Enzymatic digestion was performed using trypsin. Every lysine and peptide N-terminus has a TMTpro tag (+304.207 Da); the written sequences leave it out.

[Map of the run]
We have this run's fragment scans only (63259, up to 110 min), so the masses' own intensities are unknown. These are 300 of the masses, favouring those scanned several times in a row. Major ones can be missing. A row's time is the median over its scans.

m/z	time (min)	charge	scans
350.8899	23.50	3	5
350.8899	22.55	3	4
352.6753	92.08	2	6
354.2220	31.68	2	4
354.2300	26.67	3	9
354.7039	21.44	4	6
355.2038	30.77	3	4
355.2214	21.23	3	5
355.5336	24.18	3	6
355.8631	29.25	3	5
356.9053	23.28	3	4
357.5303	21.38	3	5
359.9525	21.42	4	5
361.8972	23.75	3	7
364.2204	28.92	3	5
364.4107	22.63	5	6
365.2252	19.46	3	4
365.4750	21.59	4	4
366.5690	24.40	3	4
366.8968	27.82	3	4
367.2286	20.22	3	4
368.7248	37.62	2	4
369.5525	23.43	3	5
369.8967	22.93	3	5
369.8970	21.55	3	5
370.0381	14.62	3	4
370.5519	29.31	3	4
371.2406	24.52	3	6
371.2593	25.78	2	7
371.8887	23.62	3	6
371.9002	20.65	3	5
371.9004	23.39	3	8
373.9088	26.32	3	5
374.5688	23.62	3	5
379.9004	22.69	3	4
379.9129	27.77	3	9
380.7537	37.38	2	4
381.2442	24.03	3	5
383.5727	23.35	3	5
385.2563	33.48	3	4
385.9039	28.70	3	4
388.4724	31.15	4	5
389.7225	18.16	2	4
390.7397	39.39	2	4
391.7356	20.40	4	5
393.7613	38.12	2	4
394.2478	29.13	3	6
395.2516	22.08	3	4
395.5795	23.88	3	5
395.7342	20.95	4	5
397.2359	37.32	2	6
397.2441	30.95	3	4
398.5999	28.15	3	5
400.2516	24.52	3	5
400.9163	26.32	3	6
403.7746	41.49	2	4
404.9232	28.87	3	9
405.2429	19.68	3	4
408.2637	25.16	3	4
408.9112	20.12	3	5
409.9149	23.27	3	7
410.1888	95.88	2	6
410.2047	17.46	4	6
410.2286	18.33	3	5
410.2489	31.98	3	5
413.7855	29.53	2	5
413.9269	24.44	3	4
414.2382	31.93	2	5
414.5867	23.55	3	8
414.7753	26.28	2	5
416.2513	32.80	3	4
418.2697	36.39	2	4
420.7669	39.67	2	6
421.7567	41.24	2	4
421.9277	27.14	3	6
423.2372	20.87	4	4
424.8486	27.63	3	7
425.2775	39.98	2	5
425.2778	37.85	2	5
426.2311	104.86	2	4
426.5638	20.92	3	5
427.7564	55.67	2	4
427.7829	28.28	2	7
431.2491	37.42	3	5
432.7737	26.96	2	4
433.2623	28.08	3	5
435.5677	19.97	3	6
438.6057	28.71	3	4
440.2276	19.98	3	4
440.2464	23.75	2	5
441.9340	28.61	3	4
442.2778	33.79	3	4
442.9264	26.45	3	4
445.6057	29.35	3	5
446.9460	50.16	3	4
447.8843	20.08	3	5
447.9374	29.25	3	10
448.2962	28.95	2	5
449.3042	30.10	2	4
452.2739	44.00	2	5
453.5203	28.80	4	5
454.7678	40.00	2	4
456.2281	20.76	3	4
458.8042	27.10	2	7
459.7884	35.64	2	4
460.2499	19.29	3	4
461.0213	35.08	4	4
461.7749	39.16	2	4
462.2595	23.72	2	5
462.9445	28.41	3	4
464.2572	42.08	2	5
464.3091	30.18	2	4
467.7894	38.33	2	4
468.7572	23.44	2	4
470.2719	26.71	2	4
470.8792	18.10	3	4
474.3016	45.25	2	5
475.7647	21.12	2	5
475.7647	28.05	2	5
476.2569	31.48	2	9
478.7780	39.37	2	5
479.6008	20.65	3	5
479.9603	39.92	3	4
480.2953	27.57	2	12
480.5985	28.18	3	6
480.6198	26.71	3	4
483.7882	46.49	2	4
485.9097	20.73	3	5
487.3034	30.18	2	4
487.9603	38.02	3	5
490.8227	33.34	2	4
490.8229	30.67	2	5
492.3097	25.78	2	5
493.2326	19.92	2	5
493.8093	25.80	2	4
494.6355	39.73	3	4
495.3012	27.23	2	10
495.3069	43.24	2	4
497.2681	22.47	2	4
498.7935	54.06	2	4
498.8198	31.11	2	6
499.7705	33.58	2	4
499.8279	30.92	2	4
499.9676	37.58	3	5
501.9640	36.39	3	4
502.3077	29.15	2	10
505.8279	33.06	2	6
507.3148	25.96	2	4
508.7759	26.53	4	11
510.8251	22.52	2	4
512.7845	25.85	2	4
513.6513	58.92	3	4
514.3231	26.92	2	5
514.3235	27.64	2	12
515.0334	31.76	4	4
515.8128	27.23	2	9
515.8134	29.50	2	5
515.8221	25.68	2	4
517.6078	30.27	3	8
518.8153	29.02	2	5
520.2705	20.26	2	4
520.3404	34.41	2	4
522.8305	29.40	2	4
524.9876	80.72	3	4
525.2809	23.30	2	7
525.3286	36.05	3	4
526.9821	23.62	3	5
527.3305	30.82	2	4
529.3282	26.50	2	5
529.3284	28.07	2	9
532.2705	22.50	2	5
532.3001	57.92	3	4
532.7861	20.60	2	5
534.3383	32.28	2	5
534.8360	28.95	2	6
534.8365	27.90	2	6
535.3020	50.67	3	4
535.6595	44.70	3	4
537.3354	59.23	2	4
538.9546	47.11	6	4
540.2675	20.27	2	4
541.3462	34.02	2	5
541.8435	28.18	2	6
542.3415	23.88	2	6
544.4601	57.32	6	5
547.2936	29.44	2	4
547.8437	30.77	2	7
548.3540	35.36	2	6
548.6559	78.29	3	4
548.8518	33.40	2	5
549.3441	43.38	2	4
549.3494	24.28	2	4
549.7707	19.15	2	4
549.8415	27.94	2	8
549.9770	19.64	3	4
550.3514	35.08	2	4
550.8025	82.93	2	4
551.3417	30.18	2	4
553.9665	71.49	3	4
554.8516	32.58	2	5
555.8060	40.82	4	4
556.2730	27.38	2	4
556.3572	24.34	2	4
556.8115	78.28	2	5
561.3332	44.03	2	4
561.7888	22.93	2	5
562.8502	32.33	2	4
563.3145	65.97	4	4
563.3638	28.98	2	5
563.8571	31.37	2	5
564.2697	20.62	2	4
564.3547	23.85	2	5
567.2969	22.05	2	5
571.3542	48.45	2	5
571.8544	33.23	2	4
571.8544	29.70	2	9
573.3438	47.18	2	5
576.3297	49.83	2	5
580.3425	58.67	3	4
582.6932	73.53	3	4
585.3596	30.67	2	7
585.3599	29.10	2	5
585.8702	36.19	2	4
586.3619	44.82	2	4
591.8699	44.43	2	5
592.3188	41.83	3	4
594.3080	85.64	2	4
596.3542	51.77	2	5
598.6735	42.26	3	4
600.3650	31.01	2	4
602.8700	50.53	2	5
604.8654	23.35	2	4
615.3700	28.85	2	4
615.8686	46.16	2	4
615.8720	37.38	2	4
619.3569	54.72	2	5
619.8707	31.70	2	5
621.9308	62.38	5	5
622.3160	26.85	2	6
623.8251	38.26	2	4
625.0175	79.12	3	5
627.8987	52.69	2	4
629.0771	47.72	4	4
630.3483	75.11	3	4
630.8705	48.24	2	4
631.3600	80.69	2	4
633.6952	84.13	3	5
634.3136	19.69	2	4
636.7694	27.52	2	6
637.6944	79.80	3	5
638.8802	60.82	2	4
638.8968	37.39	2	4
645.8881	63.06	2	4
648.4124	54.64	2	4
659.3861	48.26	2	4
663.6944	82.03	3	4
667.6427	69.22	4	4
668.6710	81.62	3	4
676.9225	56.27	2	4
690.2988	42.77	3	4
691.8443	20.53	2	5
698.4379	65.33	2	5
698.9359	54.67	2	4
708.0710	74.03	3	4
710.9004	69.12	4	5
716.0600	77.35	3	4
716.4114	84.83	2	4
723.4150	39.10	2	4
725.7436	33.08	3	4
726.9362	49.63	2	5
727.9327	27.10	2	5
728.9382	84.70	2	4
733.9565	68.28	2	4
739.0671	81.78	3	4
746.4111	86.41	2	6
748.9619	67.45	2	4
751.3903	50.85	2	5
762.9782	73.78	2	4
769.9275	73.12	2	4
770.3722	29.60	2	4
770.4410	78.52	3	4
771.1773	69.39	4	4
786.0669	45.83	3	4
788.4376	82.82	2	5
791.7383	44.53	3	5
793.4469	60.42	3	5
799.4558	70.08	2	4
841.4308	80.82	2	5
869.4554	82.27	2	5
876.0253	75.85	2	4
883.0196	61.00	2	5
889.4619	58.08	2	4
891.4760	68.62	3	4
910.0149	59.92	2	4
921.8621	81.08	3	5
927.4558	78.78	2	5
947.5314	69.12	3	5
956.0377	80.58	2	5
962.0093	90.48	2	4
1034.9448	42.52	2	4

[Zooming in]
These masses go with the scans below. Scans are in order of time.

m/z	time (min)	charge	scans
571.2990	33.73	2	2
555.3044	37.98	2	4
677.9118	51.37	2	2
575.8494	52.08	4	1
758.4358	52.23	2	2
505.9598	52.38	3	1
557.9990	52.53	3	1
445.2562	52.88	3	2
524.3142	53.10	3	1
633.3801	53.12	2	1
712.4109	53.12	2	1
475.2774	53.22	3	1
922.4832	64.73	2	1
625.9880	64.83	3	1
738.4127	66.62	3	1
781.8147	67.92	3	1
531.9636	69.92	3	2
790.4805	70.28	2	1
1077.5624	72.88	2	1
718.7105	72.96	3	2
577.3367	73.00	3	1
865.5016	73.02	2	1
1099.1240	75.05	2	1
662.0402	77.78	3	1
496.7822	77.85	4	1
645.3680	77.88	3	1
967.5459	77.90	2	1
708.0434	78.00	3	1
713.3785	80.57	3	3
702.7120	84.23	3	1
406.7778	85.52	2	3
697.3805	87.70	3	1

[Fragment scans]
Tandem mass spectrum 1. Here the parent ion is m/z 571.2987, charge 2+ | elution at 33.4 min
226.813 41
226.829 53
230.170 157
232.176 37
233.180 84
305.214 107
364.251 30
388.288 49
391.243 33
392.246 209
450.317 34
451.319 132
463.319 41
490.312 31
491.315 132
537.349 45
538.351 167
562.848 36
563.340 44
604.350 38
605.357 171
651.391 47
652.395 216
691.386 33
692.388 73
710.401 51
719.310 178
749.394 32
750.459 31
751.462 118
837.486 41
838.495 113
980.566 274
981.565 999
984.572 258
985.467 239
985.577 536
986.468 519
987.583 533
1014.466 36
Ions assigned:
719.310,y6-NH3
305.214,cleaved tag
Candidates:
1) TW(+31.99)TGQGR 30%

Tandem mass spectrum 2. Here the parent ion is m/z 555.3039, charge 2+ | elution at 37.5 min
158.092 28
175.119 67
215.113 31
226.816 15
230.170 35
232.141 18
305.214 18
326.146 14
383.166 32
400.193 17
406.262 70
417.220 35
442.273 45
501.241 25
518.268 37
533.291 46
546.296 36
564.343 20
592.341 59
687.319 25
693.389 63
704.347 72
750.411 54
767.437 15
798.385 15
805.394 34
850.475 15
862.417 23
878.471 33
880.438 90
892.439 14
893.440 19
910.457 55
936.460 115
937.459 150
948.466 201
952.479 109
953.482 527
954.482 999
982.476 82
Ions assigned:
175.119,y1 +R
232.141,y2 +G
417.220,y4 +GQ
518.268,y5 +T
704.347,y6 +W
406.262,b1 +T
592.341,b2 +W
693.389,b3 +T
750.411,b4 +G
878.471,b5 +Q
158.092,y1-NH3
215.113,y2-NH3
400.193,y4-NH3
501.241,y5-NH3
687.319,y6-NH3
564.343,a2
850.475,a5
546.296,parent-H2O²⁺
305.214,cleaved tag
Candidates:
1) TWTGQGR 99%

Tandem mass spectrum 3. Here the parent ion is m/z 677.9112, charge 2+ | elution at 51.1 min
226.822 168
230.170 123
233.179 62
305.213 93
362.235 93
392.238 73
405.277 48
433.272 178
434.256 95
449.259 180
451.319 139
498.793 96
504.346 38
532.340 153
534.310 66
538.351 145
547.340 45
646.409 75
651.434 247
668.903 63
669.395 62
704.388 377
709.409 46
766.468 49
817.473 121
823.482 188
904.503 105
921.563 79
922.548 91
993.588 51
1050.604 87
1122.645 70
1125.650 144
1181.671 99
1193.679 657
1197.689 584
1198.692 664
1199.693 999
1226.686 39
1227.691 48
Ions assigned:
451.319,y1 +K
538.351,y2 +S
651.434,y3 +L
766.468,y4 +D
823.482,y5 +G
922.548,y6 +V
993.588,y7 +A
362.235,b1 +G
433.272,b2 +A
532.340,b3 +V
704.388,b5 +GD
817.473,b6 +L
904.503,b7 +S
405.277,a2
504.346,a3
668.903,parent-H2O²⁺
669.395,parent-NH3²⁺
305.213,cleaved tag
Candidates:
1) GAVGDLSK 99%

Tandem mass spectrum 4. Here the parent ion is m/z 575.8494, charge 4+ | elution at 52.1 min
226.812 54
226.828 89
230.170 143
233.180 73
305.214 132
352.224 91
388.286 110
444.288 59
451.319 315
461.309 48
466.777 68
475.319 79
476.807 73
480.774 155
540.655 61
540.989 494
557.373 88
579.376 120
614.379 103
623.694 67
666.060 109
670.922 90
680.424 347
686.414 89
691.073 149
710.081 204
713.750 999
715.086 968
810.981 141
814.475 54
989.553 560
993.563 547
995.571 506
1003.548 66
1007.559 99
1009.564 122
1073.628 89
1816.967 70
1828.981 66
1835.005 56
Ions assigned:
451.319,y1 +K
579.376,y2 +Q
680.424,y3 +T
614.379,y5²⁺ +KD
670.922,y6²⁺ +I
352.224,b3²⁺ +RLE
480.774,b5²⁺ +QE
1073.628,b6 +I
810.981,b8²⁺ +KD
540.989,b8³⁺
557.373,b2-NH3
686.414,b3-NH3
814.475,b4-NH3
305.214,cleaved tag
Candidates:
1) RLEQEIKDTQK 99%

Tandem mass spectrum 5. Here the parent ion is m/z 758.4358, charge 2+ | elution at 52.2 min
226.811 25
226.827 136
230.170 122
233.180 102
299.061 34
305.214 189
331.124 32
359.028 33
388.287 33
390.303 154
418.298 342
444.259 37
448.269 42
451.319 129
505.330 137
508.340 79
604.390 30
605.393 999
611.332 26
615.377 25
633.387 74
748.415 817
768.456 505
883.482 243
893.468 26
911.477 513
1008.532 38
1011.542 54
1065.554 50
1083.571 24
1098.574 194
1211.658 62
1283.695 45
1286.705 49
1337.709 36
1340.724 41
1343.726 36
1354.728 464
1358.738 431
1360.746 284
Ions assigned:
451.319,y1 +K
508.340,y2 +G
605.393,y3 +P
768.456,y4 +Y
883.482,y5 +D
1011.542,y6 +Q
1098.574,y7 +S
418.298,b1 +L
505.330,b2 +S
633.387,b3 +Q
748.415,b4 +D
911.477,b5 +Y
1008.532,b6 +P
1065.554,b7 +G
615.377,b3-H2O
893.468,b5-H2O
390.303,a1
331.124,internal SQD
305.214,cleaved tag
Candidates:
1) LSQDYPGK 99%

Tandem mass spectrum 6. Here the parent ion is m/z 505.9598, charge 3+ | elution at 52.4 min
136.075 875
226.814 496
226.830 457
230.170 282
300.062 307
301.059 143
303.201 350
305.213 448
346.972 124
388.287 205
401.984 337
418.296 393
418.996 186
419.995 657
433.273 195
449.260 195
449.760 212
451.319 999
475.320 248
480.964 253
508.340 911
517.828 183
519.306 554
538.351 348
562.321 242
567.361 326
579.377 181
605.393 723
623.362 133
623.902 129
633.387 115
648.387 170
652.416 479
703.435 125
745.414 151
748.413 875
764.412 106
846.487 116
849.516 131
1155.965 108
Same neutral mass as scan 5, at another charge and at about the same time. Shared peaks include scan 5's b1, b3, b4, y1, y2 and y3.
Ions assigned:
451.319,y1 +K
508.340,y2 +G
605.393,y3 +P
303.201,y3²⁺
418.296,b1 +L
633.387,b3 +SQ
748.413,b4 +D
136.075,immonium Y
305.213,cleaved tag
Candidates:
1) LSQDYPGK 99%

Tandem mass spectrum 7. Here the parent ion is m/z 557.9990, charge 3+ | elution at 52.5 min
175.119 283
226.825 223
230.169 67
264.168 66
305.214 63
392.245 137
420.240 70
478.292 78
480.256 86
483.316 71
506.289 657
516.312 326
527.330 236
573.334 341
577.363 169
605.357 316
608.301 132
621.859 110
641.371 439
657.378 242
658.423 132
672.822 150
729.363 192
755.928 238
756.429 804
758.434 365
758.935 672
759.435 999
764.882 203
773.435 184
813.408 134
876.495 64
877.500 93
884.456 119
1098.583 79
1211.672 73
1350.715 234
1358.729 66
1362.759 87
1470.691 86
Ions assigned:
175.119,y1 +R
527.330,y5
264.168,y5²⁺
641.371,y6 +N
884.456,y8 +QD
1098.583,y10 +TL
1211.672,y11 +L
516.312,b6²⁺
573.334,b7²⁺ +N
621.859,b8²⁺ +P
657.378,b9²⁺ +A
658.423,b3-NH3
305.214,cleaved tag
Candidates:
1) RLTLQDNPAIAR 99%

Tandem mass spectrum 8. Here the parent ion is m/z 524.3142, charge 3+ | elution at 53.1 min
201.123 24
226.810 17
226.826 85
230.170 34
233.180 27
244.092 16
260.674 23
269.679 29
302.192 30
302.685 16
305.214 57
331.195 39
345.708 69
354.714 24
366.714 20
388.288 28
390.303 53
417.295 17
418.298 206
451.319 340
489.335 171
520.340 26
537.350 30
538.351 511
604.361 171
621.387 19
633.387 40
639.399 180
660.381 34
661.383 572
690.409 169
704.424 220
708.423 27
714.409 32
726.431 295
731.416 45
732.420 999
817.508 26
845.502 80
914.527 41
Ions assigned:
451.319,y1 +K
538.351,y2 +S
269.679,y2²⁺
639.399,y3 +T
726.431,y4 +S
418.298,b1 +I
489.335,b2 +A
604.361,b3 +N(+0.98)
661.383,b4 +G
732.420,b5 +A
845.502,b6 +I
520.340,y2-H2O
260.674,y2-H2O²⁺
621.387,y3-H2O
708.423,y4-H2O
354.714,y4-H2O²⁺
714.409,b5-H2O
914.527,b7-H2O
390.303,a1
633.387,a4
704.424,a5
817.508,a6
201.123,internal IS
244.092,internal AN(+0.98)G
305.214,cleaved tag
Candidates:
1) IAN(+0.98)GAISTSK 99%

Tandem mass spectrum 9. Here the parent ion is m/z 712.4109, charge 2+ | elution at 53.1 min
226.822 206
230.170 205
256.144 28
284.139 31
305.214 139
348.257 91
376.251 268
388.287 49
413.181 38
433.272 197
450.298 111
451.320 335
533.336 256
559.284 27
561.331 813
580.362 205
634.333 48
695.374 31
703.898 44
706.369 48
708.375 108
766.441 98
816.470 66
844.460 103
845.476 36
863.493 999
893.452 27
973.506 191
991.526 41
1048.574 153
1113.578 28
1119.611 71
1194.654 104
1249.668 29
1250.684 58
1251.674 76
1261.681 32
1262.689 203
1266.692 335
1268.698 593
Ions assigned:
451.320,y1 +K
580.362,y2 +E
766.441,y3 +W
863.493,y4 +P
1048.574,y6 +GQ
376.251,b1 +A
433.272,b2 +G
561.331,b3 +Q
844.460,b5 +PW
973.506,b6 +E
845.476,y4-H2O
348.257,a1
533.336,a3
816.470,a5
703.898,parent-NH3²⁺
256.144,internal PW-CO
284.139,internal PW
413.181,internal PWE
305.214,cleaved tag
Candidates:
1) AGQPWEK 99%

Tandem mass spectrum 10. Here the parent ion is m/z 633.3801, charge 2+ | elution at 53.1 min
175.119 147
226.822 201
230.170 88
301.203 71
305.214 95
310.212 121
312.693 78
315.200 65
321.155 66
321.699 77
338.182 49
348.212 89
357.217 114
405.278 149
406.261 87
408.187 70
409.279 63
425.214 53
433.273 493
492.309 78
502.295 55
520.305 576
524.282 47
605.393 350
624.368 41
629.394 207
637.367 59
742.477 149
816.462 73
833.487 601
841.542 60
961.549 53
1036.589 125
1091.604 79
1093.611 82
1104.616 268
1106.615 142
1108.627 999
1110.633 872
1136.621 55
Ions assigned:
175.119,y1 +R
338.182,y2 +Y
425.214,y3 +S
524.282,y4 +V
637.367,y5 +I
833.487,y7 +PV
433.273,b1 +Q
629.394,b3 +PV
742.477,b4 +I
841.542,b5 +V
321.155,y2-NH3
408.187,y3-NH3
816.462,y7-NH3
405.278,a1
624.368,parent-H2O²⁺
310.212,internal PVI
409.279,internal PVIV
305.214,cleaved tag
Candidates:
1) QPVIVSYR 99%

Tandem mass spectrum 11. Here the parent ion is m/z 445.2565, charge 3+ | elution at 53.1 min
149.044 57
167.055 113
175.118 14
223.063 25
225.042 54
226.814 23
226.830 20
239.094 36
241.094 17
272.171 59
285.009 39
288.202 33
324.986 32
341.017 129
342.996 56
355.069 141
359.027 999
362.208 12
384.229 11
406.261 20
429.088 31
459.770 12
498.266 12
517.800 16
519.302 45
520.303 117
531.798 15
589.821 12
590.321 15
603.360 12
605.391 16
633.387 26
Ions assigned:
175.118,y1 +R
272.171,y2 +P
498.266,y4 +PE
384.229,y6²⁺ +RL
362.208,b3²⁺ +FDR
531.798,b6²⁺ +LPE
Candidates:
1) FDRLPEPR 90%

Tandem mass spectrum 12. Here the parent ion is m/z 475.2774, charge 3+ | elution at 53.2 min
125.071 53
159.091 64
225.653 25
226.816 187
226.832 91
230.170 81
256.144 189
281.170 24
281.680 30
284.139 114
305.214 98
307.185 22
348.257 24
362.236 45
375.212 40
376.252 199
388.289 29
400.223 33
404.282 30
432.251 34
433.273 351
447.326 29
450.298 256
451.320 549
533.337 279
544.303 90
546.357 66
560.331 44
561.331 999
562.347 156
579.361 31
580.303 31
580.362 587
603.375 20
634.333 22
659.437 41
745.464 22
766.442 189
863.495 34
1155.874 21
Same neutral mass as scan 9, in a different charge state and at about the same time. The peaks in common include that scan's b1, b2, b3, y1, y2, y3 and y4.
Ions assigned:
451.320,y1 +K
580.362,y2 +E
766.442,y3 +W
863.495,y4 +P
432.251,y4²⁺
376.252,b1 +A
433.273,b2 +G
561.331,b3 +Q
562.347,y2-H2O
281.680,y2-H2O²⁺
375.212,y3-NH3²⁺
544.303,b3-NH3
348.257,a1
533.337,a3
256.144,internal PW-CO
284.139,internal PW
159.091,immonium W
305.214,cleaved tag
Candidates:
1) AGQPWEK 99%

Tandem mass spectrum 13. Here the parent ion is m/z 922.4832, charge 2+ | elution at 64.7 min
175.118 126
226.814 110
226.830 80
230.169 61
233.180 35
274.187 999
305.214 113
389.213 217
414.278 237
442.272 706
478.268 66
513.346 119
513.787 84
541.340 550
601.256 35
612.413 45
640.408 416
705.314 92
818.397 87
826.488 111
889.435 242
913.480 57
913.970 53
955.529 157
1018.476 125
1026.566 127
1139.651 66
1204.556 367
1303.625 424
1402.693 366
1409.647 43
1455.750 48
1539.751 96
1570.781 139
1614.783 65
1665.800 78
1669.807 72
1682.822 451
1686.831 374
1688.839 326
Ions assigned:
175.118,y1 +R
274.187,y2 +V
389.213,y3 +D
705.314,y6 +SND
818.397,y7 +L
889.435,y8 +A
1018.476,y9 +E
1204.556,y10 +W
1303.625,y11 +V
1402.693,y12 +V
442.272,b1 +H
541.340,b2 +V
640.408,b3 +V
826.488,b4 +W
955.529,b5 +E
1026.566,b6 +A
513.787,b6²⁺
1139.651,b7 +L
1455.750,b10 +SND
1570.781,b11 +D
601.256,y5-NH3
414.278,a1
513.346,a2
612.413,a3
913.480,parent-H2O²⁺
913.970,parent-NH3²⁺
305.214,cleaved tag
Candidates:
1) HVVWEALSNDDVR 99%

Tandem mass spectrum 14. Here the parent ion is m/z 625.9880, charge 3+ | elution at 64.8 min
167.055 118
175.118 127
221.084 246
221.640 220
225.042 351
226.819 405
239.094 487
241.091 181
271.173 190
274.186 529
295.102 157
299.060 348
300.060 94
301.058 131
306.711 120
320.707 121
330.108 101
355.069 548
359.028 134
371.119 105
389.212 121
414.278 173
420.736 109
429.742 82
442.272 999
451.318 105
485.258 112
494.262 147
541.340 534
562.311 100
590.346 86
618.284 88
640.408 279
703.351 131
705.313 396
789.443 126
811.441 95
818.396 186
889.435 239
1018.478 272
Against scan 13, this peptide measures about 31.99 Da heavier. Shared peaks include scan 13's b3, y1, y2, y3, y6, y7, y8 and y9.
Ions assigned:
175.118,y1 +R
274.186,y2 +V
389.212,y3 +D
618.284,y5 +ND
705.313,y6 +S
818.396,y7 +L
889.435,y8 +A
1018.478,y9 +E
442.272,b1 +H
221.640,b1²⁺
541.340,b2 +V
271.173,b2²⁺
640.408,b3 +V
320.707,b3²⁺
429.742,b4²⁺ +W(+31.99)
494.262,b5²⁺ +E
420.736,b4-H2O²⁺
485.258,b5-H2O²⁺
414.278,a1
Candidates:
1) HVVW(+31.99)EALSNDDVR 90%

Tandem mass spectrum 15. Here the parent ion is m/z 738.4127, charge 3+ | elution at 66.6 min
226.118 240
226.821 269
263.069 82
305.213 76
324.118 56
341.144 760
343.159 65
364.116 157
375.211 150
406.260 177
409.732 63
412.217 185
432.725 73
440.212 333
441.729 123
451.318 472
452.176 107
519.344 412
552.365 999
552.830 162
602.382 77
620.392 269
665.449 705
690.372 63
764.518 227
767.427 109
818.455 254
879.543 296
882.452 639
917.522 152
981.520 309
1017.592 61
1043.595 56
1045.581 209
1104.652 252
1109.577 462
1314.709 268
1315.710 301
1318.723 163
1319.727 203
Ions assigned:
451.318,y1 +K
552.365,y2 +T
665.449,y3 +I
764.518,y4 +V
879.543,y5 +D
1104.652,y7 +PQ
552.830,y7²⁺
406.260,b1 +T
519.344,b2 +I
620.392,b3 +T
767.427,b4 +M(+15.99)
882.452,b5 +D
981.520,b6 +V
1109.577,b7 +Q
602.382,b3-H2O
818.455,b5-CH4SO
917.522,b6-CH4SO
1045.581,b7-CH4SO
226.118,internal QP
263.069,internal M(+15.99)D
341.144,internal PQD
343.159,internal DVQ
364.116,internal TM(+15.99)D
440.212,internal DVQP
305.213,cleaved tag
Candidates:
1) TITM(+15.99)DVQPQDVITK 99%

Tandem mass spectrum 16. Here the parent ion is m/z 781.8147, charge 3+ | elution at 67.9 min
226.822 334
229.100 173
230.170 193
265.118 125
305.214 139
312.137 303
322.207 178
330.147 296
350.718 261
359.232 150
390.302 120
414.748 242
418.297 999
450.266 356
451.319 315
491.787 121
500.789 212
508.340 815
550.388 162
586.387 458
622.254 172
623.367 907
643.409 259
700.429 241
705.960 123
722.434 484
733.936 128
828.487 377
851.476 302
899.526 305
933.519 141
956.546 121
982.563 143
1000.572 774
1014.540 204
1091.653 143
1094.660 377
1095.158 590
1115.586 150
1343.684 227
Ions assigned:
451.319,y1 +K
550.388,y2 +V
705.960,y7²⁺
933.519,b6
733.936,b8²⁺ +KT
305.214,cleaved tag
Candidates:
1) TEIVADKTVEVVK 90%

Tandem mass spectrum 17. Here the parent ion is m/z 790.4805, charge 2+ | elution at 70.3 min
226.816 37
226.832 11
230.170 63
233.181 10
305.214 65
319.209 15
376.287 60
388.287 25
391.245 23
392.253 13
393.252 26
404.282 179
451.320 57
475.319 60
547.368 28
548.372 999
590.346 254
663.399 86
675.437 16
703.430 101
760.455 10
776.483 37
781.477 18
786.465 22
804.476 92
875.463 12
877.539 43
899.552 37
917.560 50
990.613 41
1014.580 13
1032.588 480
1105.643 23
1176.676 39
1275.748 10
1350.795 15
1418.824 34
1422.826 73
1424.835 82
Ions assigned:
451.320,y1 +K
548.372,y2 +P
663.399,y3 +D
776.483,y4 +L
990.613,y6 +IT
1105.643,y7 +D
1176.676,y8 +A
404.282,b1 +V
475.319,b2 +A
590.346,b3 +D
703.430,b4 +I
804.476,b5 +T
917.560,b6 +L
1032.588,b7 +D
786.465,b5-H2O
899.552,b6-H2O
1014.580,b7-H2O
376.287,a1
675.437,a4
781.477,parent-H2O²⁺
305.214,cleaved tag
Candidates:
1) VADITLDPK 99%

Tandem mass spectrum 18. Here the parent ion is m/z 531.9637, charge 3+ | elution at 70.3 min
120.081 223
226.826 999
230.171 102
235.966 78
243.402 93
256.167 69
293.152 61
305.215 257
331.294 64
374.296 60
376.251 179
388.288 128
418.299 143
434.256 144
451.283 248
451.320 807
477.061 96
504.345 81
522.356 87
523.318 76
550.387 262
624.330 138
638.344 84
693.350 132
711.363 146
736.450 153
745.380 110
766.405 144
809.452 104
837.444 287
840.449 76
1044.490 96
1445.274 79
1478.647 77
Ions assigned:
451.320,y1 +K
550.387,y2 +V
736.450,y4 +GE
434.256,b1 +E
624.330,b2 +W(+3.99)
711.363,b3 +S
1044.490,b6 +FGE
693.350,b3-H2O
120.081,immonium F
305.215,cleaved tag
Candidates:
1) EW(+3.99)SFGEVK 90%

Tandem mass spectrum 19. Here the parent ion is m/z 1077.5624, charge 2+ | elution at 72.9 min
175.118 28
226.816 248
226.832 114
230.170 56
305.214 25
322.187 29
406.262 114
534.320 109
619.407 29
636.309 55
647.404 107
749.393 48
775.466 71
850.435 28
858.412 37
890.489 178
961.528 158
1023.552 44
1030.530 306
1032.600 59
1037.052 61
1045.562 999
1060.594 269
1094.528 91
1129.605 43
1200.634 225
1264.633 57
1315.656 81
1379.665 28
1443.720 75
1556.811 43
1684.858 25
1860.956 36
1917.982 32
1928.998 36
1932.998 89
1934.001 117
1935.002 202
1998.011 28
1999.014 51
Ions assigned:
175.118,y1 +R
322.187,y2 +F
636.309,y5 +GQE
749.393,y6 +L
850.435,y7 +T
1094.528,y9 +PM(+15.99)
1264.633,y11 +AV
1379.665,y12 +D
406.262,b1 +T
534.320,b2 +Q
647.404,b3 +L
775.466,b4 +Q
890.489,b5 +D
961.528,b6 +A
1060.594,b7 +V
1030.530,y9-CH4SO
1129.605,y10-CH4SO
1200.634,y11-CH4SO
1315.656,y12-CH4SO
1443.720,y13-CH4SO
1556.811,y14-CH4SO
1684.858,y15-CH4SO
619.407,a3
1032.600,a7
1045.562,parent-CH4SO²⁺
305.214,cleaved tag
Candidates:
1) TQLQDAVPM(+15.99)TLGQEFR 99%

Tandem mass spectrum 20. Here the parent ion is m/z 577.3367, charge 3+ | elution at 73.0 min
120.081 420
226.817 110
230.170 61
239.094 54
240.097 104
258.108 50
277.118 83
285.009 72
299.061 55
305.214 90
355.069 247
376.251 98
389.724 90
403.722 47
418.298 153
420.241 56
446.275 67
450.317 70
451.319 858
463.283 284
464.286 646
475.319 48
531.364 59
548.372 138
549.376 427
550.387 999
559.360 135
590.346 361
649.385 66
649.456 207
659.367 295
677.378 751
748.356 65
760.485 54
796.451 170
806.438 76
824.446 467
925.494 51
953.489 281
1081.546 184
Ions assigned:
451.319,y1 +K
550.387,y2 +V
649.456,y3 +V
418.298,b1 +L
475.319,b2 +G
590.346,b3 +D
677.378,b4 +S
824.446,b5 +F
953.489,b6 +E
1081.546,b7 +Q
760.485,y4-NH3
659.367,b4-H2O
806.438,b5-H2O
649.385,a4
796.451,a5
925.494,a6
240.097,internal EQ-H2O
258.108,internal EQ
277.118,internal FE
120.081,immonium F
305.214,cleaved tag
Candidates:
1) LGDSFEQVVK 99%

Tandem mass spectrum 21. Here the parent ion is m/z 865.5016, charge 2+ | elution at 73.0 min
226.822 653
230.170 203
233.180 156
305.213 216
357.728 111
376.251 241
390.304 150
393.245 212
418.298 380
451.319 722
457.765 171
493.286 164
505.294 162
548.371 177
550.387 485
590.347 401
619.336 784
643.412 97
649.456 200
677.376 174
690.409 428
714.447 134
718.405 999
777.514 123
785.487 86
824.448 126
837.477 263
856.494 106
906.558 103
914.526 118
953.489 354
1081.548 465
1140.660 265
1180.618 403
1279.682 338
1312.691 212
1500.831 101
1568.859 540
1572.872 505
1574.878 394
The same neutral mass as scan 20, at another charge and at about the same time. Shared peaks include scan 20's b3, b4, b5, b6, b7, y1, y2 and y3.
Ions assigned:
451.319,y1 +K
550.387,y2 +V
649.456,y3 +V
777.514,y4 +Q
906.558,y5 +E
1140.660,y7 +SF
418.298,b1 +L
590.347,b3 +GD
677.376,b4 +S
824.448,b5 +F
953.489,b6 +E
1081.548,b7 +Q
1180.618,b8 +V
1279.682,b9 +V
619.336,y8-H2O²⁺
390.304,a1
856.494,parent-H2O²⁺
305.213,cleaved tag
Candidates:
1) LGDSFEQVVK 99%

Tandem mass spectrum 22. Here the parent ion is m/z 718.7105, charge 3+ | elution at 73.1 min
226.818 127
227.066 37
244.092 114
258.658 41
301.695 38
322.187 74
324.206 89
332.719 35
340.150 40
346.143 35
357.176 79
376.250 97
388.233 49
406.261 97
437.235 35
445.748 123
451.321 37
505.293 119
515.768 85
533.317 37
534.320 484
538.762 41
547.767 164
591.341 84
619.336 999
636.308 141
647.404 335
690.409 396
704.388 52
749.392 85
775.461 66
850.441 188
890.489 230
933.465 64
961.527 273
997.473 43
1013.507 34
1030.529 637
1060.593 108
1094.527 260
The same neutral mass as scan 19, at another charge and at about the same time. Shared peaks include that scan's b5, b6, b7, y2, y5, y6, y7 and y9.
Ions assigned:
322.187,y2 +FR
636.308,y5 +GQE
749.392,y6 +L
850.441,y7 +T
997.473,y8 +M(+15.99)
1094.527,y9 +P
547.767,y9²⁺
406.261,b1 +T
534.320,b2 +Q
647.404,b3 +L
775.461,b4 +Q
890.489,b5 +D
961.527,b6 +A
1060.593,b7 +V
1030.529,y9-CH4SO
515.768,y9-CH4SO²⁺
538.762,y9-H2O²⁺
244.092,internal QD
346.143,internal PM(+15.99)T
357.176,internal LQD
Candidates:
1) TQLQDAVPM(+15.99)TLGQEFR 99%

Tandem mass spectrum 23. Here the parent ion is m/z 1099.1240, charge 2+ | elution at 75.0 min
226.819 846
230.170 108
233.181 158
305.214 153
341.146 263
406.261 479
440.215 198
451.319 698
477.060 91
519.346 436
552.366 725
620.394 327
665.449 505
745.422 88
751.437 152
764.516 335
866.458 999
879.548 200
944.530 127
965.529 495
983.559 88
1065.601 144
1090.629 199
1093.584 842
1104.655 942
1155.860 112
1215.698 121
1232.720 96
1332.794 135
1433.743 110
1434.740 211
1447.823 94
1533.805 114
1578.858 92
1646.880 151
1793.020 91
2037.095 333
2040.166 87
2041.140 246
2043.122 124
Relative to scan 15, the neutral mass is about 15.98 Da lighter. Recurring here: that scan's b2, b3, y1, y2, y3, y4, y5 and y7. Moved by the same mass: that scan's b4 to 751.437, b5 to 866.458, b6 to 965.529, b7 to 1093.584.
Ions assigned:
451.319,y1 +K
552.366,y2 +T
665.449,y3 +I
764.516,y4 +V
879.548,y5 +D
1104.655,y7 +PQ
1232.720,y8 +Q
406.261,b1 +T
519.346,b2 +I
620.394,b3 +T
751.437,b4 +M
866.458,b5 +D
965.529,b6 +V
1093.584,b7 +Q
1215.698,y8-NH3
341.146,internal PQD
440.215,internal DVQP
305.214,cleaved tag
Candidates:
1) TITMDVQPQDVITK 99%

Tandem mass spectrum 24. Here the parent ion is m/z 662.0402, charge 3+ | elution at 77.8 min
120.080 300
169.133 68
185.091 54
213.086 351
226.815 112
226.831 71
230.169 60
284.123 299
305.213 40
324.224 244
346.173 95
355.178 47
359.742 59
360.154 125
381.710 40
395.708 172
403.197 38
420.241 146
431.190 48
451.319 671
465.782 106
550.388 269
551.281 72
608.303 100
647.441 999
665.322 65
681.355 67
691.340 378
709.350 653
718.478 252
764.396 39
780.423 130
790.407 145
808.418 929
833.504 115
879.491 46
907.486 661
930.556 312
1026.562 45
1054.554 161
Ions assigned:
451.319,y1 +K
550.388,y2 +V
647.441,y3 +P
324.224,y3²⁺
718.478,y4 +A
359.742,y4²⁺
833.504,y5 +D
930.556,y6 +P
465.782,y6²⁺
420.241,b1 +D
551.281,b2 +M
608.303,b3 +G
709.350,b4 +T
808.418,b5 +V
907.486,b6 +V
1054.554,b7 +F
691.340,b4-H2O
790.407,b5-H2O
681.355,a4
780.423,a5
879.491,a6
1026.562,a7
185.091,internal PD-CO
213.086,internal PD
284.123,internal PDA
360.154,internal FPD
431.190,internal FPDA
120.080,immonium F
305.213,cleaved tag
Candidates:
1) DMGTVVFPDAPVK 99%

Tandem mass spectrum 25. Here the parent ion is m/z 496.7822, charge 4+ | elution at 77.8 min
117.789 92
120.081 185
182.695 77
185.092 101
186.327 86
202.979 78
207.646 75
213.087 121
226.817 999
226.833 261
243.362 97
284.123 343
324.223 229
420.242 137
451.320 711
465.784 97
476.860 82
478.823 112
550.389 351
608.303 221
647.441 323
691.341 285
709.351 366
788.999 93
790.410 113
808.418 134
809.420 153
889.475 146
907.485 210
Same neutral mass as scan 24, in a different charge state and at about the same time. Shared peaks include that scan's b4, b5, b6, y1, y2, y3, y3²⁺ and y6²⁺.
Ions assigned:
451.320,y1 +K
550.389,y2 +V
647.441,y3 +P
324.223,y3²⁺
465.784,y6²⁺ +PDA
420.242,b1 +D
608.303,b3 +MG
709.351,b4 +T
808.418,b5 +V
907.485,b6 +V
691.341,b4-H2O
790.410,b5-H2O
889.475,b6-H2O
185.092,internal PD-CO
213.087,internal PD
284.123,internal PDA
120.081,immonium F
Candidates:
1) DMGTVVFPDAPVK 99%

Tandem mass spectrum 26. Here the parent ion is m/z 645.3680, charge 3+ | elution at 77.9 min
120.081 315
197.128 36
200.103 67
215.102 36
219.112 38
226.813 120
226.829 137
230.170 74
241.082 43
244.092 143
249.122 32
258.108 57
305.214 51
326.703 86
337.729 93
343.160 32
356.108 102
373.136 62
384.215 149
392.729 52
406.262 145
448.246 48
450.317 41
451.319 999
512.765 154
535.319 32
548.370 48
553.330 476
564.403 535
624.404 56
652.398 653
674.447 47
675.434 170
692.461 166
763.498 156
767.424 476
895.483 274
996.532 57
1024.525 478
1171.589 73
Ions assigned:
451.319,y1 +K
564.403,y2 +I
692.461,y3 +Q
763.498,y4 +A
406.262,b1 +T
553.330,b2 +F
652.398,b3 +V
767.424,b4 +D
895.483,b5 +Q
1024.525,b6 +E
1171.589,b7 +F
674.447,y3-H2O
675.434,y3-NH3
535.319,b2-H2O
624.404,a3
996.532,a6
200.103,internal AQ
215.102,internal VD
219.112,internal FA
244.092,internal DQ
258.108,internal QE
343.160,internal VDQ
373.136,internal DQE
120.081,immonium F
305.214,cleaved tag
Candidates:
1) TFVDQEFAQIK 99%

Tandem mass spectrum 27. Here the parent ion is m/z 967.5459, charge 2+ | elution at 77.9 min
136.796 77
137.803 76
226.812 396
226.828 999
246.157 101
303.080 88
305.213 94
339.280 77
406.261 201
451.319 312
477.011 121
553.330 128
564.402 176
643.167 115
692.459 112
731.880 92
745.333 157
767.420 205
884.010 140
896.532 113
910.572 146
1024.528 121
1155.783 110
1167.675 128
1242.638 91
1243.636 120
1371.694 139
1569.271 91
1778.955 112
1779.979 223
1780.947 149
Same neutral mass as scan 26, in a different charge state and at about the same time. Recurring here: scan 26's b1, b2, b4, b6, y1, y2 and y3.
Ions assigned:
451.319,y1 +K
564.402,y2 +I
692.459,y3 +Q
910.572,y5 +FA
1167.675,y7 +QE
406.261,b1 +T
553.330,b2 +F
767.420,b4 +VD
1024.528,b6 +QE
1242.638,b8 +FA
305.213,cleaved tag
1243.636,b8 isotope
Candidates:
1) TFVDQEFAQIK 99%

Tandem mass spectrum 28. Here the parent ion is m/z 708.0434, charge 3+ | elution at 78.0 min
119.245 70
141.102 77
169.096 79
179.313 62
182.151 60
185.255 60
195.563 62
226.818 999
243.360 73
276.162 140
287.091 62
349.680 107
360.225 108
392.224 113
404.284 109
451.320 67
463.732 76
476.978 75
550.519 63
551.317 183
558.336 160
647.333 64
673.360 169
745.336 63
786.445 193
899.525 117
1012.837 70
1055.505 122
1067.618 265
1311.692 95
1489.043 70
Ions assigned:
558.336,y5
673.360,y6 +D
786.445,y7 +L
899.525,y8 +I
1067.618,y10 +PA
1311.692,y12 +DE
404.284,b1 +V
551.317,b2 +M(+15.99)
1055.505,b6
Candidates:
1) VM(+15.99)M(+15.99)IDEPAILDQAIAR 99%

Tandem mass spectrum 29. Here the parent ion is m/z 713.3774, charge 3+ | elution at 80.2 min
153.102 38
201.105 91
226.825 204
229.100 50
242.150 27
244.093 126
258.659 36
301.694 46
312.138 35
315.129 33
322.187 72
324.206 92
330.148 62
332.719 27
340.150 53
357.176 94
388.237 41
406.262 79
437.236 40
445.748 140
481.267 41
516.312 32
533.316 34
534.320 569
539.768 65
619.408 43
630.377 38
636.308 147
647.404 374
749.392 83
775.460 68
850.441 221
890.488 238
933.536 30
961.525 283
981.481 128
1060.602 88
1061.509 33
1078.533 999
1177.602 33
Against scan 22, the neutral mass is about 16.00 Da lighter. Recurring here: scan 22's b4, b5, b6, b7, y2, y5, y6 and y7. Shifted by that mass, divided by the ion's charge: scan 22's y8 to 981.481, y9 to 1078.533, y9²⁺ to 539.768.
Ions assigned:
322.187,y2 +FR
636.308,y5 +GQE
749.392,y6 +L
850.441,y7 +T
981.481,y8 +M
1078.533,y9 +P
539.768,y9²⁺
1177.602,y10 +V
406.262,b1 +T
534.320,b2 +Q
647.404,b3 +L
775.460,b4 +Q
890.488,b5 +D
961.525,b6 +A
1060.602,b7 +V
1061.509,y9-NH3
516.312,b2-H2O
630.377,b3-NH3
619.408,a3
933.536,a6
201.105,internal PM-CO
229.100,internal PM
242.150,internal QL
244.093,internal QD
312.138,internal PMT-H2O
315.129,internal QDA
330.148,internal PMT
357.176,internal LQD
Candidates:
1) TQLQDAVPMTLGQEFR 99%

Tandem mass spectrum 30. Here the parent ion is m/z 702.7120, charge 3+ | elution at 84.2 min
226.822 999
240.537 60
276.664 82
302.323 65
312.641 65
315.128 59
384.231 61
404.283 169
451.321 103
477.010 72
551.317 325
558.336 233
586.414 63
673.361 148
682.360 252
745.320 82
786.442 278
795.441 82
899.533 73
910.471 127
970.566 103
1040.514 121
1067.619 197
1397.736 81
Compared with scan 28, this peptide measures about 15.99 Da lighter. The peaks in common include that scan's b1, b2, y5, y6, y7, y8 and y10.
Ions assigned:
558.336,y5
673.361,y6 +D
786.442,y7 +L
899.533,y8 +I
970.566,y9 +A
1067.619,y10 +P
404.283,b1 +V
551.317,b2 +M(+15.99)
682.360,b3 +M
795.441,b4 +I
910.471,b5 +D
315.128,internal DQA
Candidates:
1) VM(+15.99)MIDEPAILDQAIAR 95%

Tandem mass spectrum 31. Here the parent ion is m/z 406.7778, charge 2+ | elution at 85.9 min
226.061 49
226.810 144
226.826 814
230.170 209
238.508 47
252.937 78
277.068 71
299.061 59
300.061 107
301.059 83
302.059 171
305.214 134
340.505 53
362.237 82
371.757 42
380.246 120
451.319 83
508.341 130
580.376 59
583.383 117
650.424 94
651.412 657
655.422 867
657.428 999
Ions assigned: no ion series assigned
Candidates: not identified

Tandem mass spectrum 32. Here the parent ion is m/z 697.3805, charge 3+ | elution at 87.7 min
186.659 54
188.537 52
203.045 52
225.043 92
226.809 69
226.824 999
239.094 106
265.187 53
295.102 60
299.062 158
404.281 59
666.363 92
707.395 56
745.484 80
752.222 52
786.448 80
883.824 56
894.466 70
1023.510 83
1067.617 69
Against scan 30, the neutral mass is about 15.99 Da lighter. Recurring here: scan 30's b1, y7 and y10. Shifted by that mass: scan 30's b3 to 666.363, b5 to 894.466.
Ions assigned:
786.448,y7
1067.617,y10 +PAI
404.281,b1 +V
666.363,b3 +MM
894.466,b5 +ID
1023.510,b6 +E
Candidates:
1) VMMIDEPAILDQAIAR 90%

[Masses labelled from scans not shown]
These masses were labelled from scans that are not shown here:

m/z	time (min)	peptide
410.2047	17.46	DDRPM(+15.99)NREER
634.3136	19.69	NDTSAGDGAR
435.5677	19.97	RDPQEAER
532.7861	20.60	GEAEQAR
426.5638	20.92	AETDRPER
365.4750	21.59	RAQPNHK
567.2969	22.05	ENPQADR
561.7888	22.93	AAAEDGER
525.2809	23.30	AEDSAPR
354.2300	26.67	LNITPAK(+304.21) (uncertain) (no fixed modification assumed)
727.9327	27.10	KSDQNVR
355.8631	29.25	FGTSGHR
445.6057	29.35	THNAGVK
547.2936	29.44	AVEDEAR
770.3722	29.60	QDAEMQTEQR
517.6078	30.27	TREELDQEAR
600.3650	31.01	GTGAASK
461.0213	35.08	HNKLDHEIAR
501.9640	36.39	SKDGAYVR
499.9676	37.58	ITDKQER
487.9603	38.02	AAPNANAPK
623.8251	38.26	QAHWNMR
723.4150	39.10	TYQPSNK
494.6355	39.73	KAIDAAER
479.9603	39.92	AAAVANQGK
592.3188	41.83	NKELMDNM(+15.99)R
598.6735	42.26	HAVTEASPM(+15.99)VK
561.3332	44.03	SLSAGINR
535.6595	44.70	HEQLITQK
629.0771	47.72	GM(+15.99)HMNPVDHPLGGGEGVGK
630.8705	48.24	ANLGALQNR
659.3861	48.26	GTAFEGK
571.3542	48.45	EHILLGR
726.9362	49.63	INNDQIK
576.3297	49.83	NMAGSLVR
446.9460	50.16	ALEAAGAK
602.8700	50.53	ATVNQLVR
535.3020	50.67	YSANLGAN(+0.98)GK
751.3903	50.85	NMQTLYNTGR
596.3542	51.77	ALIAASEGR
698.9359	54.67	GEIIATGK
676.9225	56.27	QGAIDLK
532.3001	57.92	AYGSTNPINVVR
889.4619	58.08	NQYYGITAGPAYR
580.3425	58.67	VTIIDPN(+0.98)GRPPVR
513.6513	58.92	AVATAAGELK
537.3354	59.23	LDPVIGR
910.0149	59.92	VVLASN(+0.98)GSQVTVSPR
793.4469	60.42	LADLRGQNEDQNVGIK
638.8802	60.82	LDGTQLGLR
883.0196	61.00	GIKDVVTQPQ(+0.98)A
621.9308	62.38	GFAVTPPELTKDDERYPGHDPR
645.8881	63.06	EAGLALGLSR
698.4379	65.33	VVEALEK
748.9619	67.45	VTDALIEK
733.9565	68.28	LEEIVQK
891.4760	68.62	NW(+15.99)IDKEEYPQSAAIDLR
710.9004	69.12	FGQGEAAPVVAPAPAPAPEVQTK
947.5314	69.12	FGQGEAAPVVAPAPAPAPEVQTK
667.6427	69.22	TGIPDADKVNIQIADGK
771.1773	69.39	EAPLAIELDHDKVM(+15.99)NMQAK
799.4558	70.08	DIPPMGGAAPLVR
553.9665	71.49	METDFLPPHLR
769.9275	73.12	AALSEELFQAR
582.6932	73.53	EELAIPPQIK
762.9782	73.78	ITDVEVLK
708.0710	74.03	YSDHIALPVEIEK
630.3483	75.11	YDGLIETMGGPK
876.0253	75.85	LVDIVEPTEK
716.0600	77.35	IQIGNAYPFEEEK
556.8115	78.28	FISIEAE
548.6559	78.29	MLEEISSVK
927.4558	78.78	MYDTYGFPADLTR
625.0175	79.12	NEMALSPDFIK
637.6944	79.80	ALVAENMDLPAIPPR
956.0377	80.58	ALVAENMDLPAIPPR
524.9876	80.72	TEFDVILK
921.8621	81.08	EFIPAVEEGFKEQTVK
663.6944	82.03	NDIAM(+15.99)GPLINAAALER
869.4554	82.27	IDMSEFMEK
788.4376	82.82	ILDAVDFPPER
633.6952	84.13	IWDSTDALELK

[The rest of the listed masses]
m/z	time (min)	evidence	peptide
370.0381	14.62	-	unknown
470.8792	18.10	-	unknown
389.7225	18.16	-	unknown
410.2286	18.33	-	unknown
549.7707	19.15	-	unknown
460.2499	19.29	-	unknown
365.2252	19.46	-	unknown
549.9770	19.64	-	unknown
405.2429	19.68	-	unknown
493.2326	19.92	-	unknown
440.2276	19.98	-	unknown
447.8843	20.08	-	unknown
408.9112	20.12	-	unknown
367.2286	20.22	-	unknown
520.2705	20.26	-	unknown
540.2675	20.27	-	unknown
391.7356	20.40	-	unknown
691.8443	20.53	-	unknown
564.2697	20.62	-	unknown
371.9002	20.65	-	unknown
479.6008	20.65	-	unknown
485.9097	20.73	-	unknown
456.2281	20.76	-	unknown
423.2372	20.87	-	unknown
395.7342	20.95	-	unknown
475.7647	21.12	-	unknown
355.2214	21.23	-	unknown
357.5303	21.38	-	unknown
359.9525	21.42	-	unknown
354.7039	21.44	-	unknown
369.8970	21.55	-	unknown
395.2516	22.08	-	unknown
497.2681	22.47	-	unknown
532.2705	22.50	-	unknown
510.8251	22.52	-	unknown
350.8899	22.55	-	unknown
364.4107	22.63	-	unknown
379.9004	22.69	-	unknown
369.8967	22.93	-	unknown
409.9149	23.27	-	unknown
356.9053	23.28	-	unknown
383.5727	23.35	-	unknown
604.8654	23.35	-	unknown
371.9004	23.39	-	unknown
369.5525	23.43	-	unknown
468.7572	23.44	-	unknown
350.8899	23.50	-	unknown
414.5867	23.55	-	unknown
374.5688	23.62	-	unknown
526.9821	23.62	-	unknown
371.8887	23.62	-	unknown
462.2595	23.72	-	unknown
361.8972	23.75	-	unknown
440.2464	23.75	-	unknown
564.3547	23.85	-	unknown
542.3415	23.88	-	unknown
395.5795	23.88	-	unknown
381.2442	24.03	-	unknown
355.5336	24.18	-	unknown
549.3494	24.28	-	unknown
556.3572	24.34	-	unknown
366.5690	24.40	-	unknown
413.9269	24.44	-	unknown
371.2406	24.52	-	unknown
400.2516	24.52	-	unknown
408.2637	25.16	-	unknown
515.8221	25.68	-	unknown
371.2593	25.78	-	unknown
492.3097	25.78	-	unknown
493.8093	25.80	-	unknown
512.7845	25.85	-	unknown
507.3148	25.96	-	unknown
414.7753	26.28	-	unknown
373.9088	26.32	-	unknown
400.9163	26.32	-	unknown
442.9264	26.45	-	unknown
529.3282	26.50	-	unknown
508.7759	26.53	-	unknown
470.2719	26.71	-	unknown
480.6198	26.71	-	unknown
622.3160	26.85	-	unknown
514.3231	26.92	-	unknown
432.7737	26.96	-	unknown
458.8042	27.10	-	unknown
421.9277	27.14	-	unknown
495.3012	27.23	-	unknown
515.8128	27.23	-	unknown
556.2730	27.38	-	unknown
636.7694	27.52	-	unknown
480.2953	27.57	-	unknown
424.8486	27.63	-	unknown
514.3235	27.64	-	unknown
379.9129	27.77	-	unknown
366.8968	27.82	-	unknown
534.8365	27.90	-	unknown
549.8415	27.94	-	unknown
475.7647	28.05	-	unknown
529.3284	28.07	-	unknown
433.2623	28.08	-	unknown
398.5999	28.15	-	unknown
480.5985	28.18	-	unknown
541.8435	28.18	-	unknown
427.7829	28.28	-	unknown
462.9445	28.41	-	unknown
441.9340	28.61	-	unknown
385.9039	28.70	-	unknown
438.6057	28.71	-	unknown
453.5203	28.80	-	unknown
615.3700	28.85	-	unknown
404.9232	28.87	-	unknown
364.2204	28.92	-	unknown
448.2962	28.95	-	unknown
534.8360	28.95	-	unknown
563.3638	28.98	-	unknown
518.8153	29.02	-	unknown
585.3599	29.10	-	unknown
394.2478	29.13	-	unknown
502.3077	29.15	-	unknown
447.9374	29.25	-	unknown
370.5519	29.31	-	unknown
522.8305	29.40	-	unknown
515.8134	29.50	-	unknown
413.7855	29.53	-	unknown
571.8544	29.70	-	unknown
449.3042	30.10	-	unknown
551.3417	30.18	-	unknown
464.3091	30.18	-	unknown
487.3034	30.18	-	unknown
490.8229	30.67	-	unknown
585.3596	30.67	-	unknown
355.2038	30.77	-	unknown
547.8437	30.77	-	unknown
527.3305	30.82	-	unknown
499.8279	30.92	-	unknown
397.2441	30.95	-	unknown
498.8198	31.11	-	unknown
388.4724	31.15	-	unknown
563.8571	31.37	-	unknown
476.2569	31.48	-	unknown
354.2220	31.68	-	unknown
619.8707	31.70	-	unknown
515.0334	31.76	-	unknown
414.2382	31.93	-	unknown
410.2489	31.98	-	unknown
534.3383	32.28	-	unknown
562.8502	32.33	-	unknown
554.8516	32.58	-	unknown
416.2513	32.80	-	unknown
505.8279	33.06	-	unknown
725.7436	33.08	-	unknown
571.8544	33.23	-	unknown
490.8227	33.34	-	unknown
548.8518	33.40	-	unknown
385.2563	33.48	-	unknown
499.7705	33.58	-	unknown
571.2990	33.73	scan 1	TW(+31.99)TGQGR (only a guess)
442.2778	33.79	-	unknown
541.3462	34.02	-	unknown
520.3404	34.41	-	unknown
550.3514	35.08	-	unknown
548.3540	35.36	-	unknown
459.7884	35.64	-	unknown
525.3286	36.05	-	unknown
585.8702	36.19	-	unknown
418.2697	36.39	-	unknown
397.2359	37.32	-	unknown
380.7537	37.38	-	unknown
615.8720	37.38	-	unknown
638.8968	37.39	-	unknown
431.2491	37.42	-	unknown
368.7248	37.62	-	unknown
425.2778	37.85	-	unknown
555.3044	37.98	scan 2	TWTGQGR
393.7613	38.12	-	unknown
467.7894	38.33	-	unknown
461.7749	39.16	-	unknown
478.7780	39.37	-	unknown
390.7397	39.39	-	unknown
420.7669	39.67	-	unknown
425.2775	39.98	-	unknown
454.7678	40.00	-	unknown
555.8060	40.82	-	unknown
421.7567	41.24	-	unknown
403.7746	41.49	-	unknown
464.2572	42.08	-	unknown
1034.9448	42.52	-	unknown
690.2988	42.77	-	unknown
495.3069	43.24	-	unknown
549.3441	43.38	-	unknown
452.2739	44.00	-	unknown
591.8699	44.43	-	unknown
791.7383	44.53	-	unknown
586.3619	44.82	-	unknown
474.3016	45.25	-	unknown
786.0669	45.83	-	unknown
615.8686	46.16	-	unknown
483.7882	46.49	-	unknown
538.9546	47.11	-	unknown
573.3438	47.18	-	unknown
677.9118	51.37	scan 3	GAVGDLSK
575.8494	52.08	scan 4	RLEQEIKDTQK
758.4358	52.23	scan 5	LSQDYPGK
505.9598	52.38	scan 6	LSQDYPGK
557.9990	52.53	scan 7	RLTLQDNPAIAR
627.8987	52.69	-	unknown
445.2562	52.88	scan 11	FDRLPEPR
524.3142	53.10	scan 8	IAN(+0.98)GAISTSK
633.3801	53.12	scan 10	QPVIVSYR
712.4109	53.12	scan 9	AGQPWEK
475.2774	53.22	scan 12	AGQPWEK
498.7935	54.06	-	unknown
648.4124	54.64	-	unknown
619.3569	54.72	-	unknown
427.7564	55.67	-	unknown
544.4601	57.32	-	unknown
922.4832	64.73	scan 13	HVVWEALSNDDVR
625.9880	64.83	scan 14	HVVW(+31.99)EALSNDDVR
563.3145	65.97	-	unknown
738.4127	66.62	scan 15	TITM(+15.99)DVQPQDVITK
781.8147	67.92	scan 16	TEIVADKTVEVVK
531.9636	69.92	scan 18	EW(+3.99)SFGEVK
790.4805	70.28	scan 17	VADITLDPK
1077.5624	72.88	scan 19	TQLQDAVPM(+15.99)TLGQEFR
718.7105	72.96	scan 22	TQLQDAVPM(+15.99)TLGQEFR
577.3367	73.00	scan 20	LGDSFEQVVK
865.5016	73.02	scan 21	LGDSFEQVVK
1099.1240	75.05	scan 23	TITMDVQPQDVITK
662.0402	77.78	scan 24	DMGTVVFPDAPVK
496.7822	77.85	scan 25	DMGTVVFPDAPVK
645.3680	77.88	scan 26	TFVDQEFAQIK
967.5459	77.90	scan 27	TFVDQEFAQIK
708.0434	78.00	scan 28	VM(+15.99)M(+15.99)IDEPAILDQAIAR
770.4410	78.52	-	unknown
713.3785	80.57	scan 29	TQLQDAVPMTLGQEFR
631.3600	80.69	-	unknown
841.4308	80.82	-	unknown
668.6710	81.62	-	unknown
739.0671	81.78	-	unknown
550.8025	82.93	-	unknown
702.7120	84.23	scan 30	VM(+15.99)MIDEPAILDQAIAR
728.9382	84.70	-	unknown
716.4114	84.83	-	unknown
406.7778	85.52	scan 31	unknown
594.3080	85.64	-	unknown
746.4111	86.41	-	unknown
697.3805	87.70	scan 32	VMMIDEPAILDQAIAR
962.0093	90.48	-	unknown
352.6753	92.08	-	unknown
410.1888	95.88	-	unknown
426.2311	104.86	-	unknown